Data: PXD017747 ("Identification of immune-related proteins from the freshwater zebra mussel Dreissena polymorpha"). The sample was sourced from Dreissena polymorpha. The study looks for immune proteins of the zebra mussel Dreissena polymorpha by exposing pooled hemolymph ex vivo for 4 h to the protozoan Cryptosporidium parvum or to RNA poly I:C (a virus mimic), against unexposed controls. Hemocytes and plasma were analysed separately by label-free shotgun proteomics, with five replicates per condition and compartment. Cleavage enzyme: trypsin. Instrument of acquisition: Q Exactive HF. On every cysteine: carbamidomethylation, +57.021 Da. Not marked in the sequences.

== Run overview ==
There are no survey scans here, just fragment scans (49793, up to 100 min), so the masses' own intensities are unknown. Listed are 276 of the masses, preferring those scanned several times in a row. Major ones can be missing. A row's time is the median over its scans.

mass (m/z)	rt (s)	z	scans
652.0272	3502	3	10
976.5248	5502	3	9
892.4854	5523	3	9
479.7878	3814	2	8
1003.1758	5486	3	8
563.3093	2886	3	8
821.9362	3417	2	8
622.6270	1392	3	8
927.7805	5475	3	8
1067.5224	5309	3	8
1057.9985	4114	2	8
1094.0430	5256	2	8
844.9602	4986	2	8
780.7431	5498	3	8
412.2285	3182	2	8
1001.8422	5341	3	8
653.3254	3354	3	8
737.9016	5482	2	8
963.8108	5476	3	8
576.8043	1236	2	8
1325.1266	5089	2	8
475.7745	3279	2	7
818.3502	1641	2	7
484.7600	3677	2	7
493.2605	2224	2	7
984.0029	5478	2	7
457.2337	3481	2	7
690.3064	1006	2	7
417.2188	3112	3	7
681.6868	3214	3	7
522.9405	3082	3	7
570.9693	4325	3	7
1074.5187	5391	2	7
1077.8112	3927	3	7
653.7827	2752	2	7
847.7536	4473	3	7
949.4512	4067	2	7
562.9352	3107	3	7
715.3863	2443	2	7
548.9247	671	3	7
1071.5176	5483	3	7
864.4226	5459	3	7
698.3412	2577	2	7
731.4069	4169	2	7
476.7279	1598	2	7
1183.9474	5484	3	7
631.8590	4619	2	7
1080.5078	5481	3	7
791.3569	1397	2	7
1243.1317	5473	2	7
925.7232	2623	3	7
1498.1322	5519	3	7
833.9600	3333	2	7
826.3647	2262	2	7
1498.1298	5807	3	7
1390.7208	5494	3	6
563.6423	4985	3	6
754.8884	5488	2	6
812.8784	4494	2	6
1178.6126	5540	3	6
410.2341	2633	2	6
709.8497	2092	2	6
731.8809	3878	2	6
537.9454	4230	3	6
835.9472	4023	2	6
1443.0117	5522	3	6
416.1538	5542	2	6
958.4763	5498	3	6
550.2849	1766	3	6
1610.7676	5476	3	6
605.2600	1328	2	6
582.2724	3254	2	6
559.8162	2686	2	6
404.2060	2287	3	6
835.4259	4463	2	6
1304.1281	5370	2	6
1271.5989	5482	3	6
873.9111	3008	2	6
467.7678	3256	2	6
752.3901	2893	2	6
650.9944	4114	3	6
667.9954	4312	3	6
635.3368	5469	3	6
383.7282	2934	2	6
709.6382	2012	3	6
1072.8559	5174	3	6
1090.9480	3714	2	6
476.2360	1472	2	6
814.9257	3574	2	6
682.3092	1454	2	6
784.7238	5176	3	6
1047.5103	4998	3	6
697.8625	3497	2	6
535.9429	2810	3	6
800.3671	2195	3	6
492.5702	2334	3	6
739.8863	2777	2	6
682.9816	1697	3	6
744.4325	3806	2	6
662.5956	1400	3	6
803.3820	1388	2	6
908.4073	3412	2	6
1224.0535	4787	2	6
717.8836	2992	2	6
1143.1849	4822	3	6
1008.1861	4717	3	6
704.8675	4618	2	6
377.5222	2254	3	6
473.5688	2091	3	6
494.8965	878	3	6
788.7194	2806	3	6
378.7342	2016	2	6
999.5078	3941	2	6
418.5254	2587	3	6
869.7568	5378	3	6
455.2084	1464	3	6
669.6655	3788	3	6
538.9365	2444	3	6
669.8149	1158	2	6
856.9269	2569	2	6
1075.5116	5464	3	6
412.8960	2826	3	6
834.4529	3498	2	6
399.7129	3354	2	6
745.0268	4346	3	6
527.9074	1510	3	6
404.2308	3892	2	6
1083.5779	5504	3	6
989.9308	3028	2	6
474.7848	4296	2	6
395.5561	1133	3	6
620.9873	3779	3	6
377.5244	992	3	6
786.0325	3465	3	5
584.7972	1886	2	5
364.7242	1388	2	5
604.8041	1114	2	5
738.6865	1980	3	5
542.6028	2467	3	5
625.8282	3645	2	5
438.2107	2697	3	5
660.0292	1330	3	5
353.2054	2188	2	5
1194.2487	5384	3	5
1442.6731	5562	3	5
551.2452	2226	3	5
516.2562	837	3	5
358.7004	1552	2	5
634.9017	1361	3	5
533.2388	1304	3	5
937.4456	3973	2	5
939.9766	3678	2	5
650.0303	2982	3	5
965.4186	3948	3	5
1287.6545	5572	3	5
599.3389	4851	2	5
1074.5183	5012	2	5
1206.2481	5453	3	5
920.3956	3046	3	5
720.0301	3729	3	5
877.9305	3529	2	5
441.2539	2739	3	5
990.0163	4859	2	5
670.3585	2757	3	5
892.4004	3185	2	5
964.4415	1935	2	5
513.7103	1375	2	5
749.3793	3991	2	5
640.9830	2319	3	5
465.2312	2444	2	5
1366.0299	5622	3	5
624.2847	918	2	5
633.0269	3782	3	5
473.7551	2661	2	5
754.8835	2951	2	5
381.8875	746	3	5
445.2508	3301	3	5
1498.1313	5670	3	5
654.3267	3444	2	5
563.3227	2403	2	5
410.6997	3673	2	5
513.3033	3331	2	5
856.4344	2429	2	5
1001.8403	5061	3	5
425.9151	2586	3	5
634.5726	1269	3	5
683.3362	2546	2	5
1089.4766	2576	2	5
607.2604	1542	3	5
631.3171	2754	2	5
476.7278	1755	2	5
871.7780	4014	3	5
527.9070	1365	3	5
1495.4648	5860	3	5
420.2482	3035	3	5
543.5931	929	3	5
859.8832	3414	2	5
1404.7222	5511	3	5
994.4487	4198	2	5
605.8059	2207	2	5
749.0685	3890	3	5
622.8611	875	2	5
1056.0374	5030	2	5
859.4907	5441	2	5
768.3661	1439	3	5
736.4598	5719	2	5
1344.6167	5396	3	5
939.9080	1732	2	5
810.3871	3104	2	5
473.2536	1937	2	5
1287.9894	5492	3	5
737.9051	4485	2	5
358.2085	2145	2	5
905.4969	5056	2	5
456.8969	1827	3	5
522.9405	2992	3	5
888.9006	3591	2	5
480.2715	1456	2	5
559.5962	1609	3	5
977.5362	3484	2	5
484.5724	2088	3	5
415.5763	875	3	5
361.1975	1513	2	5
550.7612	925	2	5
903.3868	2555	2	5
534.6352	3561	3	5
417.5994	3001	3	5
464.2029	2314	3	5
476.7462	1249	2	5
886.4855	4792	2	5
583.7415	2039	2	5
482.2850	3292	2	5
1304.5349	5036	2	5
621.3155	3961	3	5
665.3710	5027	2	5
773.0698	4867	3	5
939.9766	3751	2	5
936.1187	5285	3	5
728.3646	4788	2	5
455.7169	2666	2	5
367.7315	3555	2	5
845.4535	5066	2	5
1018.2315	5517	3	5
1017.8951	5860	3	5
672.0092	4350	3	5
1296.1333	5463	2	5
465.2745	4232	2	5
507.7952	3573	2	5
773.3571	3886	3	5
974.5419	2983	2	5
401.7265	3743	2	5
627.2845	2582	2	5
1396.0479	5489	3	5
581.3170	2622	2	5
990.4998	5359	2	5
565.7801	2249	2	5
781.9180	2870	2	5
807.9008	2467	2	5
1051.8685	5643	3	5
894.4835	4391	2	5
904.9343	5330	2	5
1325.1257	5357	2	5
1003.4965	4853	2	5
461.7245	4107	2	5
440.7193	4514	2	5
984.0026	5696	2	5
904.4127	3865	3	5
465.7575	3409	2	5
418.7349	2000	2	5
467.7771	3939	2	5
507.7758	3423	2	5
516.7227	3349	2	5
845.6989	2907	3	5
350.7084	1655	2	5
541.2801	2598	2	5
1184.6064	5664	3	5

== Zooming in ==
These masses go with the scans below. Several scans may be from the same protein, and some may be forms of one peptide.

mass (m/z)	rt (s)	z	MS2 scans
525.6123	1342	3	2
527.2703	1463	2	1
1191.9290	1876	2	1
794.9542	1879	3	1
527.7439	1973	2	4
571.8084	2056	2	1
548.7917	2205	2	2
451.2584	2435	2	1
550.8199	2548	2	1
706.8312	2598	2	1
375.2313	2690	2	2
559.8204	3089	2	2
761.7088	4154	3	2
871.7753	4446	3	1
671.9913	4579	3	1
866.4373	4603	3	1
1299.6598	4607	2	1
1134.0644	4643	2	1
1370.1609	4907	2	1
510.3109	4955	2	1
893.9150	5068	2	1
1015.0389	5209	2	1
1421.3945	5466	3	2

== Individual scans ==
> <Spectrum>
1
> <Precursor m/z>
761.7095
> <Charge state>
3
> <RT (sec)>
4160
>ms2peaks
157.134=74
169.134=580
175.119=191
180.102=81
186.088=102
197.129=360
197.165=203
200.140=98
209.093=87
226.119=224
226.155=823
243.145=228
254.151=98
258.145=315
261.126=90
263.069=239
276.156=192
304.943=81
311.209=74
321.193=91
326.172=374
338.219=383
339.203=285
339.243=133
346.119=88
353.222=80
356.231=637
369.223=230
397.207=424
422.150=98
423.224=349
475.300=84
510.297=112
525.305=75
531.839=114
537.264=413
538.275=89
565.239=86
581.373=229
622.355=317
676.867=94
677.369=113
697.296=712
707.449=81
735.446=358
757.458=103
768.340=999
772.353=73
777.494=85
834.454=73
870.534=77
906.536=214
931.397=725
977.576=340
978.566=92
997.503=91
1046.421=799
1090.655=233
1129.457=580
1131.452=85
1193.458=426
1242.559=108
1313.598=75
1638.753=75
Labelled peaks: y2 +EK 276.156, y3 +F 423.224, y4 +N 537.264, y5 +C 697.296, y6 +A 768.340, y7 +Y 931.397, b2 +KN 243.145, b3 +L 356.231, b5 +PK 581.373, b7 +PV 777.494, b12^2 676.867, y2-H2O 258.145, y14-CH4SO 1638.753, b2-NH3 226.119, b3-H2O 338.219, b3-NH3 339.203, internal ACN 346.119, internal CNF 422.150, b12^2 M+1 677.369
Candidate peptides:
- KNLPKPVDALM(ox)EYACNFEK (confident)
Protein: Alpha-macroglobulin receptor-binding domain-containing protein (DPMN_092859, A0A9D4L2A4)

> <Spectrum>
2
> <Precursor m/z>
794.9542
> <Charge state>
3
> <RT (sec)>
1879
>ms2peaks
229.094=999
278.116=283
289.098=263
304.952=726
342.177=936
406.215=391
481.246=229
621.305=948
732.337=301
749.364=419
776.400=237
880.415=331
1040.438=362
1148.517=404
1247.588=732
Labelled peaks: y3 +CVK 406.215, y5 +SQ 621.305, y6 +Q 749.364, y7 +M 880.415, y8 +C 1040.438, b2 +YN 278.116, y6-NH3 732.337, internal QC 289.098
Candidate peptides:
- YNCDDGSDQCQCMQSQCVK (probable)
Protein: Alpha-macroglobulin receptor-binding domain-containing protein (DPMN_092859, A0A9D4L2A4)

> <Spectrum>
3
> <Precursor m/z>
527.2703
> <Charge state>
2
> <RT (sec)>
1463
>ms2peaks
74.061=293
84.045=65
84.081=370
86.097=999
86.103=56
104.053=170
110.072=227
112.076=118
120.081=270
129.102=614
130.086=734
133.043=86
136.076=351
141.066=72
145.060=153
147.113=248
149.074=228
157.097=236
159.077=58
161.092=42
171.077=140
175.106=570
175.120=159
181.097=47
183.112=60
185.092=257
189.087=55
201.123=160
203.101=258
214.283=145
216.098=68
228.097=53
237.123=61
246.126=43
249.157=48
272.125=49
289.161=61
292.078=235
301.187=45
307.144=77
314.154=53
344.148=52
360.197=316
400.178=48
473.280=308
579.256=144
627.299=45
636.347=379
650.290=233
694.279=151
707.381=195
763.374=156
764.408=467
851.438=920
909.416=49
Labelled peaks: y1 +R 175.120, y2 +N 289.161, y3 +A 360.197, y4 +I 473.280, y5 +Y 636.347, y6 +A 707.381, y7 +G 764.408, y8 +S 851.438, b2 +TT 203.101, b2-H2O 185.092, b3-H2O 272.125, b5-H2O 400.178, a1 74.061, a2 175.106, internal SG 145.060, internal TS-CO 161.092, internal TS-H2O 171.077, internal TS 189.087, internal SGA 216.098, L/I immonium 86.097, Y immonium 136.076
Candidate peptides:
- TTSGAYIANR (confident)
Protein: Proteasome subunit beta (DPMN_124195, A0A9D4GT30)

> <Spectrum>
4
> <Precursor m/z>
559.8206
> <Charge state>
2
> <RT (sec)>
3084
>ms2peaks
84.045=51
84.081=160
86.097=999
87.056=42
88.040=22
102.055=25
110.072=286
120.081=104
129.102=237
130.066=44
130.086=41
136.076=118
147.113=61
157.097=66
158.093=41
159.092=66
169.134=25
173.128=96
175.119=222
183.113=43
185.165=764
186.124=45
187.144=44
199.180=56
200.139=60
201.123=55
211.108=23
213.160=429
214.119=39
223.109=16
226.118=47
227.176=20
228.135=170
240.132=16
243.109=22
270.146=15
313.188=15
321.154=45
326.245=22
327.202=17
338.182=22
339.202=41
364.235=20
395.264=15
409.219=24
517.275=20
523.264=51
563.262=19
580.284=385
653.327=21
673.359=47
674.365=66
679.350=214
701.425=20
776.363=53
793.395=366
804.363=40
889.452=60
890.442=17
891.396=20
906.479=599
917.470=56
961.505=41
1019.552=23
Labelled peaks: y1 +R 175.119, y2 +Y 338.182, y3 +A 409.219, y4 +N 523.264, y5 +G 580.284, y6 +V 679.350, y7 +N 793.395, y8 +L 906.479, b2 +VI 213.160, b3 +L 326.245, y1-NH3 158.093, y2-NH3 321.154, y5-NH3 563.262, y7-NH3 776.363, y8-NH3 889.452, a2 185.165, internal VG-CO 129.102, internal VG 157.097, internal NV-CO 186.124, internal IL-CO 199.180, internal LN-CO 200.139, internal NV 214.119, internal IL 227.176, internal LN 228.135, internal GNA 243.109, internal LNV 327.202, L/I immonium 86.097, N immonium 87.056, Y immonium 136.076
Candidate peptides:
- VILNVGNAYR (confident)
Protein: C1q domain-containing protein (DPMN_101474, A0A9D4LJE6)

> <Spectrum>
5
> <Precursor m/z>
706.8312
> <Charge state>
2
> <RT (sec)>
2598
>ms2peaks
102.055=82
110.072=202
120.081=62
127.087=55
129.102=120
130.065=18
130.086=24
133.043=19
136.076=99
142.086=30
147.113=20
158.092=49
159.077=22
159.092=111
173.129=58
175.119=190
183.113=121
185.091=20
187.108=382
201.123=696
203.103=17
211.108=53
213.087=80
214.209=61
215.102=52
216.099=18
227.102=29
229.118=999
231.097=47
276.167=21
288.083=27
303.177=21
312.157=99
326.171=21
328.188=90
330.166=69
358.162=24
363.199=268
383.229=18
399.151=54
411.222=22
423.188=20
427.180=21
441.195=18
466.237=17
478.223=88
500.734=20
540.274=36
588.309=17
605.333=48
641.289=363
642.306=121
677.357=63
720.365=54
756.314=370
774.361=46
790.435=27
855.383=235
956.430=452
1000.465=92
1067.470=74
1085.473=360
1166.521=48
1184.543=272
Labelled peaks: y1 +R 175.119, y2 +T 276.167, y3 +S 363.199, y4 +D 478.223, y5 +Y 641.289, y6 +D 756.314, y7 +V 855.383, y8 +T 956.430, y9 +E 1085.473, y10 +V 1184.543, b2 +VE 229.118, b3 +V 328.188, y1-NH3 158.092, y9-H2O 1067.470, y10-H2O 1166.521, b2-H2O 211.108, a2 201.123, internal VD-CO 187.108, internal ET-CO 203.103, internal ET-H2O 213.087, internal VD 215.102, internal ET 231.097, internal VET-H2O 312.157, internal VET 330.166, internal EVE 358.162, E immonium 102.055, Y immonium 136.076
Candidate peptides:
- VEVETVDYDSTR (confident)
Protein: Alpha-macroglobulin receptor-binding domain-containing protein (DPMN_092859, A0A9D4L2A4)

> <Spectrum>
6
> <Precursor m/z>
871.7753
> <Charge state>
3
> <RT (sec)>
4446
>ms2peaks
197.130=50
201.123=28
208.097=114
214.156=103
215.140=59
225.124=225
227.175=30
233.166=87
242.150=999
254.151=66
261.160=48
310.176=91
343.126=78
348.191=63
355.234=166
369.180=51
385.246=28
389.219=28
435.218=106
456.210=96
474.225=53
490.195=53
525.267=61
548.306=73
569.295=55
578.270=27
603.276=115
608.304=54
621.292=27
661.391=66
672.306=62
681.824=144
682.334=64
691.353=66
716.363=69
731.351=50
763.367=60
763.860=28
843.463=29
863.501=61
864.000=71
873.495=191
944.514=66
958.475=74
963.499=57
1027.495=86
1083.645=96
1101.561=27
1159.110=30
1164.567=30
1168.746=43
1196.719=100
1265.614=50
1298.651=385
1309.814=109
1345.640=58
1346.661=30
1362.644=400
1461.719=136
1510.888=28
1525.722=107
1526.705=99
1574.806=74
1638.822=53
Labelled peaks: y2 +YK 310.176, y4 +NT 525.267, y5 +M(ox) 672.306, y8 +NQI 1027.495, y9 +H 1164.567, y10 +T 1265.614, y11 +P 1362.644, y11^2 681.824, y12 +Y 1525.722, y12^2 763.367, y13 +L 1638.822, b2 +LQ 242.150, b3 +L 355.234, y5-CH4SO 608.304, y8-CH4SO 963.499, y11-CH4SO 1298.651, y11-NH3 1345.640, y12-CH4SO 1461.719, y13-CH4SO 1574.806, b2-NH3 225.124, b9-NH3 958.475, a2 214.156, internal TI-H2O 197.130, internal TI 215.140, internal IL 227.175, internal LF-CO 233.166, internal LF 261.160, internal GTIL 385.246, internal QLF 389.219, internal PTHNQ 578.270, internal PTHNQI 691.353
Candidate peptides:
- LQLFSDGTILYPTHNQIM(ox)NTYK (confident)
Protein: Neurotransmitter-gated ion-channel ligand-binding domain-containing protein (DPMN_084152, A0A9D3YCL8)

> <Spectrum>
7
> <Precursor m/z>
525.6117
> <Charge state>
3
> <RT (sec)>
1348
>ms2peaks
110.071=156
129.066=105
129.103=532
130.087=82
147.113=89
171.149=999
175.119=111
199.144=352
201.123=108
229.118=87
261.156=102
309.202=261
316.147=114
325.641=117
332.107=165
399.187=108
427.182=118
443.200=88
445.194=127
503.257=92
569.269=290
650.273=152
Labelled peaks: no assignments
Candidate peptides: none found

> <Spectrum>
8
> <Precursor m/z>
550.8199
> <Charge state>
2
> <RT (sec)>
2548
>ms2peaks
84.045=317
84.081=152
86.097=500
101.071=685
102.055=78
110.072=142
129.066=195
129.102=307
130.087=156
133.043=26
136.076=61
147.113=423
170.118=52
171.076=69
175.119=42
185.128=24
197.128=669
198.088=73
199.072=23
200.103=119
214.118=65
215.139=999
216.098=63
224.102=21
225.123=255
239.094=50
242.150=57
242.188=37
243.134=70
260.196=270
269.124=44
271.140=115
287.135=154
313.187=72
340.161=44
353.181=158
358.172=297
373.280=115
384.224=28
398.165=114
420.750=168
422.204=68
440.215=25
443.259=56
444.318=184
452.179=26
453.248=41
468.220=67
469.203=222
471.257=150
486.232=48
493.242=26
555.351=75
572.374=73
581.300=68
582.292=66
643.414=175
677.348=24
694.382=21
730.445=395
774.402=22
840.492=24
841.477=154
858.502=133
Labelled peaks: y1 +K 147.113, y2 +I 260.196, y3 +I 373.280, y4 +A 444.318, y5 +Q 572.374, y6 +A 643.414, y7 +S 730.445, y8 +Q 858.502, b2 +EI 243.134, y1-H2O 129.102, y1-NH3 130.087, y2-H2O 242.188, y5-NH3 555.351, y8-H2O 840.492, y8-NH3 841.477, y8-H2O^2 420.750, b2-H2O 225.123, b3-H2O 353.181, b4-H2O 440.215, a1 102.055, a2 215.139, internal AI 185.128, internal QS-H2O 198.088, internal AQ 200.103, internal QS 216.098, internal IQ 242.150, internal QSA-H2O 269.124, internal AQA 271.140, internal QSA 287.135, internal QAI 313.187, internal SAQA 358.172, internal AQAI 384.224, E-H2O immonium 84.045, K-NH3 immonium 84.081, L/I immonium 86.097, Q immonium 101.071
Candidate peptides:
- EIQSAQAIIK (confident)
Protein: Alpha-macroglobulin receptor-binding domain-containing protein (DPMN_092859, A0A9D4L2A4)

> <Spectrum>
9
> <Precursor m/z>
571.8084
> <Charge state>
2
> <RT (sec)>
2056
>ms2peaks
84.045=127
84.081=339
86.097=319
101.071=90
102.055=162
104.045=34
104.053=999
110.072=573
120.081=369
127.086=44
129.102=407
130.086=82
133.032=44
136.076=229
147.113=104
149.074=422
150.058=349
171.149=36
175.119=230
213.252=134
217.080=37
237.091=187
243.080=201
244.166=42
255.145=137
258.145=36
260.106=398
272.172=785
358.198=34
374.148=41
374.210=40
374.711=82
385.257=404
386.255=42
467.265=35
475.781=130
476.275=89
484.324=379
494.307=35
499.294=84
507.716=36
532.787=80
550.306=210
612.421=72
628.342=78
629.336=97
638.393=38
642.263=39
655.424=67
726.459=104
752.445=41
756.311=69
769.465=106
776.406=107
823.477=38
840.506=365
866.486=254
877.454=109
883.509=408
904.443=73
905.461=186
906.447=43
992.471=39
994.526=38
Labelled peaks: y1 +R 175.119, y2 +P 272.172, y3 +L 385.257, y4 +V 484.324, y5 +K(carb) 655.424, y6 +N 769.465, y7 +N 883.509, b2 +MQ 260.106, b3 +N 374.148, y2-NH3 255.145, y5-NH3 638.393, y6-NH3 752.445, y7-NH3 866.486, b2-NH3 243.080, b5-NH3 642.263, Q-NH3 immonium 84.045, L/I immonium 86.097, Q immonium 101.071, M immonium 104.053
Candidate peptides:
- MQNNK(carb)VLPR (probable)
Protein: Alpha-macroglobulin receptor-binding domain-containing protein (DPMN_092859, A0A9D4L2A4)

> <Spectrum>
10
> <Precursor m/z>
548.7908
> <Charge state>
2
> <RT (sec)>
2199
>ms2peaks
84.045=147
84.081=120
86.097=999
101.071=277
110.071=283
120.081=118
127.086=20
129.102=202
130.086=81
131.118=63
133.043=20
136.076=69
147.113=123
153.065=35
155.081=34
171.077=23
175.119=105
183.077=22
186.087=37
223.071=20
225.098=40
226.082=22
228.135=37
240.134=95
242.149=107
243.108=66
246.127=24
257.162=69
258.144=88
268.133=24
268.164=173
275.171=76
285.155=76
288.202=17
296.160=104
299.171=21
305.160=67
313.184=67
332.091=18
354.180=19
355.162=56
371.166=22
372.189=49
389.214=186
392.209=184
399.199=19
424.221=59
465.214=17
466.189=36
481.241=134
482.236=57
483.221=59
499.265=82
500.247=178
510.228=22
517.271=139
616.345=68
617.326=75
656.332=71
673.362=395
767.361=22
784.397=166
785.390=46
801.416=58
Labelled peaks: y1 +K 147.113, y2 +Q 275.171, y3 +N 389.214, y4 +Q 517.271, y5 +V 616.345, y6 +G 673.362, y7 +Q 801.416, b2 +(pyro)-QA 183.077, b3 +I 296.160, b4 +Q 424.221, b5 +G 481.241, y1-H2O 129.102, y1-NH3 130.086, y2-H2O 257.162, y2-NH3 258.144, y3-NH3 372.189, y4-H2O 499.265, y4-NH3 500.247, y6-NH3 656.332, y7-NH3 784.397, a1 84.045, a2 155.081, a3 268.164, internal QG 186.087, internal VQ 228.135, internal IQ 242.149, internal QN 243.108, internal QGV 285.155, internal IQG 299.171, internal QNQ 371.166, internal GVQN 399.199, K-NH3 immonium 84.081, L/I immonium 86.097, Q immonium 101.071
Candidate peptides:
- (pyro)-QAIQGVQNQK (confident)
Protein: Alpha-macroglobulin receptor-binding domain-containing protein (DPMN_092859, A0A9D4L2A4)

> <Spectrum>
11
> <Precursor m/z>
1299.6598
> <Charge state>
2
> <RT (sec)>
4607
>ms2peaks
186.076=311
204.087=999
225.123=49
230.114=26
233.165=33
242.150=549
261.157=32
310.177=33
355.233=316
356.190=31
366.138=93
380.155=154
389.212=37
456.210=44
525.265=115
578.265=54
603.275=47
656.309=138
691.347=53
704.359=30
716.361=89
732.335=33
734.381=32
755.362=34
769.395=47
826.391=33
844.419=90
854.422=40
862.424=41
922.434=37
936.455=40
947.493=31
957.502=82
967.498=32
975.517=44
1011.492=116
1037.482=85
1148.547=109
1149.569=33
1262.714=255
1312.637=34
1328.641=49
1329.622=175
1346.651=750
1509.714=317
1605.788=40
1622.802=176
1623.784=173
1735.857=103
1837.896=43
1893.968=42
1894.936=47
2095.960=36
Labelled peaks: y2 +YK 310.177, y4 +NT 525.265, y5 +M 656.309, y6 +I 769.395, y8 +NQ 1011.492, y9 +H 1148.547, y11 +PT 1346.651, y12 +Y 1509.714, y12^2 755.362, y13 +L 1622.802, y14 +I 1735.857, y16 +GT 1893.968, y16^2 947.493, b2 +LQ 242.150, b3 +L 355.233, b6 +FSD 704.359, b8 +GT 862.424, b9 +I 975.517, y11-H2O 1328.641, y11-NH3 1329.622, y13-NH3 1605.788, b2-NH3 225.123, b8-H2O 844.419, b9-H2O 957.502, internal LF-CO 233.165, internal LF 261.157, internal NQI 356.190, internal PTHNQ 578.265, internal PTHNQI 691.347
Candidate peptides:
- LQLFSDGTILYPTHNQIMNTYK at M+1 (confident)
Protein: Neurotransmitter-gated ion-channel ligand-binding domain-containing protein (DPMN_084152, A0A9D3YCL8)

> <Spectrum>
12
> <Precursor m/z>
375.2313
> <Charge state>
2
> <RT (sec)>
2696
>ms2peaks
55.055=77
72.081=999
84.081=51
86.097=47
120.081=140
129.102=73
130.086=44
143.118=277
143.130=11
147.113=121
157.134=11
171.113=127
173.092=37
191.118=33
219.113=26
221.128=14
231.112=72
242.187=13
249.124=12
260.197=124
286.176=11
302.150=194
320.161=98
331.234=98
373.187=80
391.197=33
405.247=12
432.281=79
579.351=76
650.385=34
Labelled peaks: y1 +K 147.113, y2 +L 260.197, y3 +A 331.234, y4 +T 432.281, y5 +F 579.351, y6 +A 650.385, b2 +VA 171.113, y1-H2O 129.102, y1-NH3 130.086, y2-H2O 242.187, a2 143.118, internal TA 173.092, internal AF-CO 191.118, internal AF 219.113, internal FT-CO 221.128, internal FT-H2O 231.112, internal FT 249.124, internal TAL 286.176, internal AFT-H2O 302.150, internal AFT 320.161, internal AFTA 391.197, V immonium 72.081, K-NH3 immonium 84.081, L/I immonium 86.097, F immonium 120.081
Candidate peptides:
- VAFTALK (confident)
Protein: C1q domain-containing protein (DPMN_101474, A0A9D4LJE6)

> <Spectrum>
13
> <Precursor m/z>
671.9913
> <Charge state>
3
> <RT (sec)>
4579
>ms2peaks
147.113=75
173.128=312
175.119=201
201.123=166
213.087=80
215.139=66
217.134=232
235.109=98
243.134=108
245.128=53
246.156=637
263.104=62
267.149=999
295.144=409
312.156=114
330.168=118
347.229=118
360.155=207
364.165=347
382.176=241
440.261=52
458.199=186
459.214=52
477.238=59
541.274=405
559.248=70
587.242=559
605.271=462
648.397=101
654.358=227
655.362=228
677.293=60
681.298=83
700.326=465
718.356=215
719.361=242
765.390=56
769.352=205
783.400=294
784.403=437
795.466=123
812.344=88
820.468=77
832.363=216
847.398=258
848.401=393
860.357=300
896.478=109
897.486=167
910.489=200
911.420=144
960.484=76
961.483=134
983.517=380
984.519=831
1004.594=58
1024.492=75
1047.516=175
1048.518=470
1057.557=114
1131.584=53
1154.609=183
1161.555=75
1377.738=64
Labelled peaks: no assignments
Candidate peptides: unidentified

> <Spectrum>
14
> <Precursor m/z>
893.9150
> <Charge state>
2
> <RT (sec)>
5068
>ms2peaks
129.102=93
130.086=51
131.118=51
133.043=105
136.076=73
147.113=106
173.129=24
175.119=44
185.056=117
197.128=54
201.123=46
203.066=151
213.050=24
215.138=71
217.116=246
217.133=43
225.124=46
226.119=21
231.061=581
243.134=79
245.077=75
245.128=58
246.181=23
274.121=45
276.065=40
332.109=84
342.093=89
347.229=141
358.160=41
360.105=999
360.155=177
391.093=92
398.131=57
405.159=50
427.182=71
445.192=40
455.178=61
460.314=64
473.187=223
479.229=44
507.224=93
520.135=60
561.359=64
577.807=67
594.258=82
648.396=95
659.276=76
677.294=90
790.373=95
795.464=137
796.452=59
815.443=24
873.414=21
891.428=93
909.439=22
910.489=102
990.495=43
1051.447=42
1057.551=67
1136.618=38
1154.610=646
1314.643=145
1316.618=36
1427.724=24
Labelled peaks: no assignments
Candidate peptides: unassigned

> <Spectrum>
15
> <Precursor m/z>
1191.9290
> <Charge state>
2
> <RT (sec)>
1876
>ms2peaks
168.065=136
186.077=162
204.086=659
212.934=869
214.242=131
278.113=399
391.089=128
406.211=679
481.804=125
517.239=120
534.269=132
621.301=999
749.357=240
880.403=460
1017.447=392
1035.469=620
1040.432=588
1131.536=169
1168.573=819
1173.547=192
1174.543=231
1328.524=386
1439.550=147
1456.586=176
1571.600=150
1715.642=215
The same neutral mass as scan 2, in a different charge state and at about the same time. Shared peaks include that scan's b2, y3, y5, y6, y7 and y8.
Labelled peaks: y3 +CVK 406.211, y4 +Q 534.269, y5 +S 621.301, y6 +Q 749.357, y7 +M 880.403, y8 +C 1040.432, y10 +CQ 1328.524, y11 +Q 1456.586, y12 +D 1571.600, y14 +GS 1715.642, b2 +YN 278.113, y4-NH3 517.239, y11-NH3 1439.550, internal CDD 391.089
Candidate peptides:
- YNCDDGSDQCQCMQSQCVK (confident)
Protein: Alpha-macroglobulin receptor-binding domain-containing protein (DPMN_092859, A0A9D4L2A4)

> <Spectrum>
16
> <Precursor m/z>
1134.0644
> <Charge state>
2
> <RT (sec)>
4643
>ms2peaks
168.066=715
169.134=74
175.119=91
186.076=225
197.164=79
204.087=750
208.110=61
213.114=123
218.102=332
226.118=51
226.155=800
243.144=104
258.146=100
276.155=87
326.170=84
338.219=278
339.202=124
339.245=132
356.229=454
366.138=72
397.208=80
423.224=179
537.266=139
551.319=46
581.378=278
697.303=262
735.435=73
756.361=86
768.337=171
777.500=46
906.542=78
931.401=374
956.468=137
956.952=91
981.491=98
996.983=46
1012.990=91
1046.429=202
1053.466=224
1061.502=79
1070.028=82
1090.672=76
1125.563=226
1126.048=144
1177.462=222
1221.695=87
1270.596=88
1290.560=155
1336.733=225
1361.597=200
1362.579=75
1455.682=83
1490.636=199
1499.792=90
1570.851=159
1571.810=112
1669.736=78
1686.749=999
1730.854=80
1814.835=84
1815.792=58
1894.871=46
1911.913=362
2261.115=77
Against scan 1, this peptide measures about 15.99 Da lighter. Recurring here: scan 1's b5, b7, y2, y3, y4, y5, y6 and y7.
Labelled peaks: y2 +EK 276.155, y3 +F 423.224, y4 +N 537.266, y5 +C 697.303, y6 +A 768.337, y7 +Y 931.401, y12 1490.636, y14 +PV 1686.749, y15 +K 1814.835, y16 +P 1911.913, y16^2 956.468, y17^2 +L 1012.990, y18^2 +N 1070.028, b2 +KN 243.144, b3 +L 356.229, b5 +PK 581.378, b7 +PV 777.500, b12 1336.733, b13 +Y 1499.792, b14 +A 1570.851, b15 +C 1730.854, y2-H2O 258.146, y14-NH3 1669.736, y16-NH3 1894.871, y18-NH3^2 1061.502, b2-NH3 226.118, b3-H2O 338.219, b3-NH3 339.202, prec-NH3^2 1125.563, internal PK 226.155
Candidate peptides:
- KNLPKPVDALMEYACNFEK (confident)
Protein: Alpha-macroglobulin receptor-binding domain-containing protein (DPMN_092859, A0A9D4L2A4)

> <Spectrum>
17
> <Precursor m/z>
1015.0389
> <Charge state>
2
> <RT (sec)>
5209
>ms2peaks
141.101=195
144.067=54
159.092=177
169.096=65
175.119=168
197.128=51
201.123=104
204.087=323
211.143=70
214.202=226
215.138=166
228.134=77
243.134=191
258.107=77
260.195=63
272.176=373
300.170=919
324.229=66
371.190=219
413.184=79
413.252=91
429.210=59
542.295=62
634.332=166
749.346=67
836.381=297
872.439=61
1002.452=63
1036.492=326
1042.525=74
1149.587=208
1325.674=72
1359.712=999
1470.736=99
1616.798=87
Labelled peaks: y2 +LK 260.195, y5 +CDV 634.332, y6 +D 749.346, y7 +S 836.381, y9 +SL 1036.492, y10 +L 1149.587, y12 +PI 1359.712, y14 +EQ 1616.798, b2 +LW 300.170, b3 +L 413.252, b4 +E 542.295, y13-NH3 1470.736, a2 272.176, internal LS 201.123, internal PI 211.143, internal LE-CO 215.138, internal LE 243.134, internal EQ 258.107, internal PIL 324.229, internal LEQ 371.190, internal WLE 429.210, W immonium 159.092
Candidate peptides:
- LWLEQPILSLSDCDVLK (confident)
Protein: Glutamine amidotransferase type-2 domain-containing protein (DPMN_054007, A0A9D4CPW1)

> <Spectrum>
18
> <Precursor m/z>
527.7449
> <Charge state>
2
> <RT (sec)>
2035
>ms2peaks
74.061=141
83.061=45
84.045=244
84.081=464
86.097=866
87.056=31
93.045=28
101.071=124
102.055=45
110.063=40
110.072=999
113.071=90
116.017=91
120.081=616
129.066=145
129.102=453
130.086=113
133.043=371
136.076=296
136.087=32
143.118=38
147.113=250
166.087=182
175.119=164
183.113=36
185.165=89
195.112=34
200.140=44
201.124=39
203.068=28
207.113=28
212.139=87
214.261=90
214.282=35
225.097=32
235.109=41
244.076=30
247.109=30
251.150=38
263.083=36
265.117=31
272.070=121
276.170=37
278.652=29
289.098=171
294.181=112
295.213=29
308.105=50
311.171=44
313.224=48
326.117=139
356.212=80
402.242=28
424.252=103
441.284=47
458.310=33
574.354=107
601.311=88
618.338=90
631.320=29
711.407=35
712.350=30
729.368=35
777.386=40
Labelled peaks: y1 +F 166.087, y2 +C 326.117, b2 +KA 200.140, b3 +L 313.224, b4 +Q 441.284, b5 +C 601.311, b6 +Q 729.368, y2-H2O 308.105, b2-NH3 183.113, b3-H2O 295.213, b4-NH3 424.252, b4-H2O^2 212.139, b6-NH3 712.350, Q-NH3 immonium 84.045, K-NH3 immonium 84.081, L/I immonium 86.097, Q immonium 101.071, F immonium 120.081, C(cam) immonium 133.043
Candidate peptides:
- KALQCQCF (confident)
Protein: Uncharacterized protein (DPMN_027650, A0A9D4LVQ1)

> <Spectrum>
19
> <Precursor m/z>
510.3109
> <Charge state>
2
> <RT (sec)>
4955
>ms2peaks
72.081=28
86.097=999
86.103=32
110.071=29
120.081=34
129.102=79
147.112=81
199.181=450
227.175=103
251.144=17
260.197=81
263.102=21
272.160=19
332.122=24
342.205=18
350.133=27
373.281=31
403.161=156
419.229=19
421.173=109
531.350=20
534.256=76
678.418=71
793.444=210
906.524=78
Labelled peaks: y1 +K 147.112, y2 +L 260.197, y3 +I 373.281, y5 +SA 531.350, y6 +F 678.418, y7 +D 793.444, y8 +L 906.524, b2 +LL 227.175, b3 +D 342.205, y1-H2O 129.102, a2 199.181, internal DF 263.102, internal SAI 272.160, internal DFS-H2O 332.122, internal DFS 350.133, internal FSAI 419.229, internal DFSA 421.173, L/I immonium 86.097, F immonium 120.081
Candidate peptides:
- LLDFSAILK (confident)
Protein: Glutamine amidotransferase type-2 domain-containing protein (DPMN_054007, A0A9D4CPW1)

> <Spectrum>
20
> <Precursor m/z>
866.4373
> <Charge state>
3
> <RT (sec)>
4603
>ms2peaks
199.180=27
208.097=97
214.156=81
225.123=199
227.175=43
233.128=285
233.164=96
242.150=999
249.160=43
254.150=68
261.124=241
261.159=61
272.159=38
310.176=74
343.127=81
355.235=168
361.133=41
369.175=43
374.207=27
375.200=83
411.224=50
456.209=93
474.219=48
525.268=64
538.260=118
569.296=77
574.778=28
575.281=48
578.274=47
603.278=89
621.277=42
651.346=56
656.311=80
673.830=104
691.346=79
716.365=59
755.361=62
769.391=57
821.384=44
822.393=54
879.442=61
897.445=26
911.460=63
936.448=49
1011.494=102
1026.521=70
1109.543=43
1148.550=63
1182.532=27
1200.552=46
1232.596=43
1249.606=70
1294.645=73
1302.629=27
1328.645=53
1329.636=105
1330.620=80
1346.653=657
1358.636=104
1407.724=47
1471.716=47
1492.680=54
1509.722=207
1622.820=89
Against scan 6, this peptide measures about 16.01 Da lighter. Shared peaks include that scan's b2, b3, y2 and y4. Moved by the same mass, divided by the ion's charge: that scan's y8 to 1011.494, y9 to 1148.550, y10 to 1249.606, y11 to 1346.653, y11^2 to 673.830.
Labelled peaks: y2 +YK 310.176, y3 +T 411.224, y4 +N 525.268, y5 +M 656.311, y6 +I 769.391, y7 +Q 897.445, y8 +N 1011.494, y9 +H 1148.550, y9^2 574.778, y10 +T 1249.606, y11 +P 1346.653, y11^2 673.830, y12 +Y 1509.722, y12^2 755.361, b2 +LQ 242.150, b3 +L 355.235, y7-H2O 879.442, y11-H2O 1328.645, y11-NH3 1329.636, y12-NH3 1492.680, b2-NH3 225.123, a2 214.156, internal IL-CO 199.180, internal IL 227.175, internal YP-CO 233.128, internal LF-CO 233.164, internal GTI-H2O 254.150, internal YP 261.124, internal LF 261.159, internal GTI 272.159, internal SDGT 361.133, internal LYP 374.207
Candidate peptides:
- LQLFSDGTILYPTHNQIMNTYK (confident)
Protein: Neurotransmitter-gated ion-channel ligand-binding domain-containing protein (DPMN_084152, A0A9D3YCL8)

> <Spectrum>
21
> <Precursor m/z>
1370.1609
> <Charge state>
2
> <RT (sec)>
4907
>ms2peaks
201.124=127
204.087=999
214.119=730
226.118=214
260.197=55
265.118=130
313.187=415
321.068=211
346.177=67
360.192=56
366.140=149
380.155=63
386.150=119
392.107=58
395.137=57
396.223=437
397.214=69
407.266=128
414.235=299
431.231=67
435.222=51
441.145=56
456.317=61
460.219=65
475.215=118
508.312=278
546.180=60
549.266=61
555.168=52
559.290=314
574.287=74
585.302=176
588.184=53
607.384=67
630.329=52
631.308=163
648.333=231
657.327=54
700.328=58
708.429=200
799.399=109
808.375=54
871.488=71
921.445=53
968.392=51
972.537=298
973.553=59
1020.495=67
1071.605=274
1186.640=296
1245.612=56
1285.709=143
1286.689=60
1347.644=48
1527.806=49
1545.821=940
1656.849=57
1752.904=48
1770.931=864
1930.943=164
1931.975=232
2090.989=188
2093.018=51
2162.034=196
Labelled peaks: y2 +IK 260.197, y3 +F 407.266, y4 +T 508.312, y5 +V 607.384, y6 +T 708.429, y7 +Y 871.488, y8 +T 972.537, y9 +V 1071.605, y10 +D 1186.640, y11 +V 1285.709, y13 +PY 1545.821, y15 +PQ 1770.931, y16 +C 1930.943, y17 +C 2090.989, y18 +A 2162.034, b2 +NV 214.119, b3 +V 313.187, b4 +T 414.235, b6 +YA 648.333, b7 +C 808.375, b8 +C 968.392, y13-H2O 1527.806, y14-NH3 1656.849, y15-H2O 1752.904, b4-H2O 396.223, b4-NH3 397.214, b5-H2O 559.290, b6-H2O 630.329, b6-NH3 631.308, internal VT 201.124, internal PQ 226.118, internal TY 265.118, internal CC 321.068, internal PYV 360.192, internal CPQ 386.150, internal ACC 392.107, internal YAC 395.137, internal VTYA 435.222, internal PYVD 475.215, internal CCPQ 546.180, internal YACC 555.168, internal PYVDV 574.287, internal PQPYV 585.302, internal PQPYVD 700.328
Candidate peptides:
- NVVTYACCPQPYVDVTYTVTFIK at M+1 (confident)
Protein: Neurotransmitter-gated ion-channel ligand-binding domain-containing protein (DPMN_084152, A0A9D3YCL8)

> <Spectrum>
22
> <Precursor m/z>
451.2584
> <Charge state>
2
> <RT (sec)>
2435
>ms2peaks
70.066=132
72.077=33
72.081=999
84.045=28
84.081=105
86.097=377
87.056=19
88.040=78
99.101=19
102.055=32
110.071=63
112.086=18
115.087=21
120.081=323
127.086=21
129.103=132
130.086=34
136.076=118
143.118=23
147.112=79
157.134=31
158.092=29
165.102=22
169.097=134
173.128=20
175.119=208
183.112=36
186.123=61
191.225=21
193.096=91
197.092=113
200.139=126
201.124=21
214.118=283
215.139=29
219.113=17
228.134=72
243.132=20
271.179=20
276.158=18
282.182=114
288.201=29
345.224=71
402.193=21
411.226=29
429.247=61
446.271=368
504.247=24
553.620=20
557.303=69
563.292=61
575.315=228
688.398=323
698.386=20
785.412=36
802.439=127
Labelled peaks: y1 +R 175.119, y2 +I 288.201, y3 +G 345.224, y4 +T 446.271, y5 +E 575.315, y6 +L 688.398, y7 +N 802.439, b2 +VN 214.118, y1-NH3 158.092, y2-NH3 271.179, y4-NH3 429.247, y7-NH3 785.412, b2-NH3 197.092, a2 186.123, internal NL-CO 200.139, internal LE-CO 215.139, internal NL 228.134, internal LE 243.132, V immonium 72.081, E-H2O immonium 84.045, L/I immonium 86.097, N immonium 87.056, E immonium 102.055, R-NH3 immonium 112.086
Candidate peptides:
- VNLETGIR (confident)
Protein: Alpha-macroglobulin receptor-binding domain-containing protein (DPMN_092859, A0A9D4L2A4)

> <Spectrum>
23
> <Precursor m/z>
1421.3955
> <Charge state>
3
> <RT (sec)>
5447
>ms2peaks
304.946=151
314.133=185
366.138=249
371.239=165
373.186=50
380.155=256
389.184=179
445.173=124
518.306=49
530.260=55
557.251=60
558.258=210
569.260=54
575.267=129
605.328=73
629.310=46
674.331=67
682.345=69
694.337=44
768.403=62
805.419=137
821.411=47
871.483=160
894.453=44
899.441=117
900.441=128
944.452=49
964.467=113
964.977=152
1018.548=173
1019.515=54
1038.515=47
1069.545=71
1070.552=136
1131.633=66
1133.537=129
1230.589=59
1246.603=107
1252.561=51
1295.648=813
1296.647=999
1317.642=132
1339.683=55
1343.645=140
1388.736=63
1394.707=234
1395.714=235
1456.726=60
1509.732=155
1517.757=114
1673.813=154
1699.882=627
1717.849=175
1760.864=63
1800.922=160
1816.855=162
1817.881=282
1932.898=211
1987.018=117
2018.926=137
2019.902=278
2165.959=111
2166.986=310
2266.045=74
Labelled peaks: y8 871.483, y9 +F 1018.548, y10 +L 1131.633, y12 +EQ 1388.736, y15 +PDV 1699.882, y16 +T 1800.922, y17 +W 1987.018, b7 768.403, b11 1246.603, b12 +A 1317.642, b14 +SL 1517.757, b10-H2O^2 558.258, b17-NH3^2 899.441, internal PTD 314.133, internal PTDM 445.173
Candidate peptides:
- LGWKPDAYSDLASLSLPTDMLWTPDVEQLFSANELLPK at M+1 (probable)
Protein: Neurotransmitter-gated ion-channel ligand-binding domain-containing protein (DPMN_084152, A0A9D3YCL8)

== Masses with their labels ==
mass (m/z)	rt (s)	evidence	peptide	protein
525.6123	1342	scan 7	unlabelled	-
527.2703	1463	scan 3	TTSGAYIANR	Proteasome subunit beta (A0A9D4GT30)
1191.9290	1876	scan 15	YNCDDGSDQCQCMQSQCVK	Alpha-macroglobulin receptor-binding domain-containing protein (A0A9D4L2A4)
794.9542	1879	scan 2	YNCDDGSDQCQCMQSQCVK	Alpha-macroglobulin receptor-binding domain-containing protein (A0A9D4L2A4)
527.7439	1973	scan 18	KALQCQCF	Uncharacterized protein (A0A9D4LVQ1)
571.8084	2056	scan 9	MQNNK(carb)VLPR	Alpha-macroglobulin receptor-binding domain-containing protein (A0A9D4L2A4)
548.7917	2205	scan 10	(pyro)-QAIQGVQNQK	Alpha-macroglobulin receptor-binding domain-containing protein (A0A9D4L2A4)
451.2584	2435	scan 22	VNLETGIR	Alpha-macroglobulin receptor-binding domain-containing protein (A0A9D4L2A4)
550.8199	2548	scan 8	EIQSAQAIIK	Alpha-macroglobulin receptor-binding domain-containing protein (A0A9D4L2A4)
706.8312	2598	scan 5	VEVETVDYDSTR	Alpha-macroglobulin receptor-binding domain-containing protein (A0A9D4L2A4)
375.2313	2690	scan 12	VAFTALK	C1q domain-containing protein (A0A9D4LJE6)
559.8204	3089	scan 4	VILNVGNAYR	C1q domain-containing protein (A0A9D4LJE6)
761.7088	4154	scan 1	KNLPKPVDALM(ox)EYACNFEK	Alpha-macroglobulin receptor-binding domain-containing protein (A0A9D4L2A4)
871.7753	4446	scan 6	LQLFSDGTILYPTHNQIM(ox)NTYK	Neurotransmitter-gated ion-channel ligand-binding domain-containing protein (A0A9D3YCL8)
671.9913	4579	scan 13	unlabelled	-
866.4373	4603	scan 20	LQLFSDGTILYPTHNQIMNTYK	Neurotransmitter-gated ion-channel ligand-binding domain-containing protein (A0A9D3YCL8)
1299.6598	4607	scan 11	LQLFSDGTILYPTHNQIMNTYK at M+1	Neurotransmitter-gated ion-channel ligand-binding domain-containing protein (A0A9D3YCL8)
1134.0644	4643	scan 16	KNLPKPVDALMEYACNFEK	Alpha-macroglobulin receptor-binding domain-containing protein (A0A9D4L2A4)
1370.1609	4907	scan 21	NVVTYACCPQPYVDVTYTVTFIK at M+1	Neurotransmitter-gated ion-channel ligand-binding domain-containing protein (A0A9D3YCL8)
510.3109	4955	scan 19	LLDFSAILK	Glutamine amidotransferase type-2 domain-containing protein (A0A9D4CPW1)
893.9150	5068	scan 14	unlabelled	-
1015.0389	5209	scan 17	LWLEQPILSLSDCDVLK	Glutamine amidotransferase type-2 domain-containing protein (A0A9D4CPW1)
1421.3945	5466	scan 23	LGWKPDAYSDLASLSLPTDMLWTPDVEQLFSANELLPK at M+1	Neurotransmitter-gated ion-channel ligand-binding domain-containing protein (A0A9D3YCL8)

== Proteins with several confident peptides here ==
- Scans 1, 2, 5, 8, 9, 10, 15, 16 and 22: 7 peptides of Alpha-macroglobulin receptor-binding domain-containing protein (DPMN_092859, A0A9D4L2A4). These scans cover residues 293-302, 324-331, 340-348, 421-439, 461-479 and 486-507 of its 598 residues.
- Scans 4 and 12: 2 peptides of C1q domain-containing protein (DPMN_101474, A0A9D4LJE6). These scans cover residues 131-137 and 155-164 of its 327 residues.
- Scans 6, 11, 20, 21 and 23: 3 peptides of Neurotransmitter-gated ion-channel ligand-binding domain-containing protein (DPMN_084152, A0A9D3YCL8). These scans cover residues 82-119, 127-148 and 203-225 of its 230 residues.
- Scans 17 and 19: 2 peptides of Glutamine amidotransferase type-2 domain-containing protein (DPMN_054007, A0A9D4CPW1). These scans cover residues 575-591 and 1220-1228 of its 1584 residues.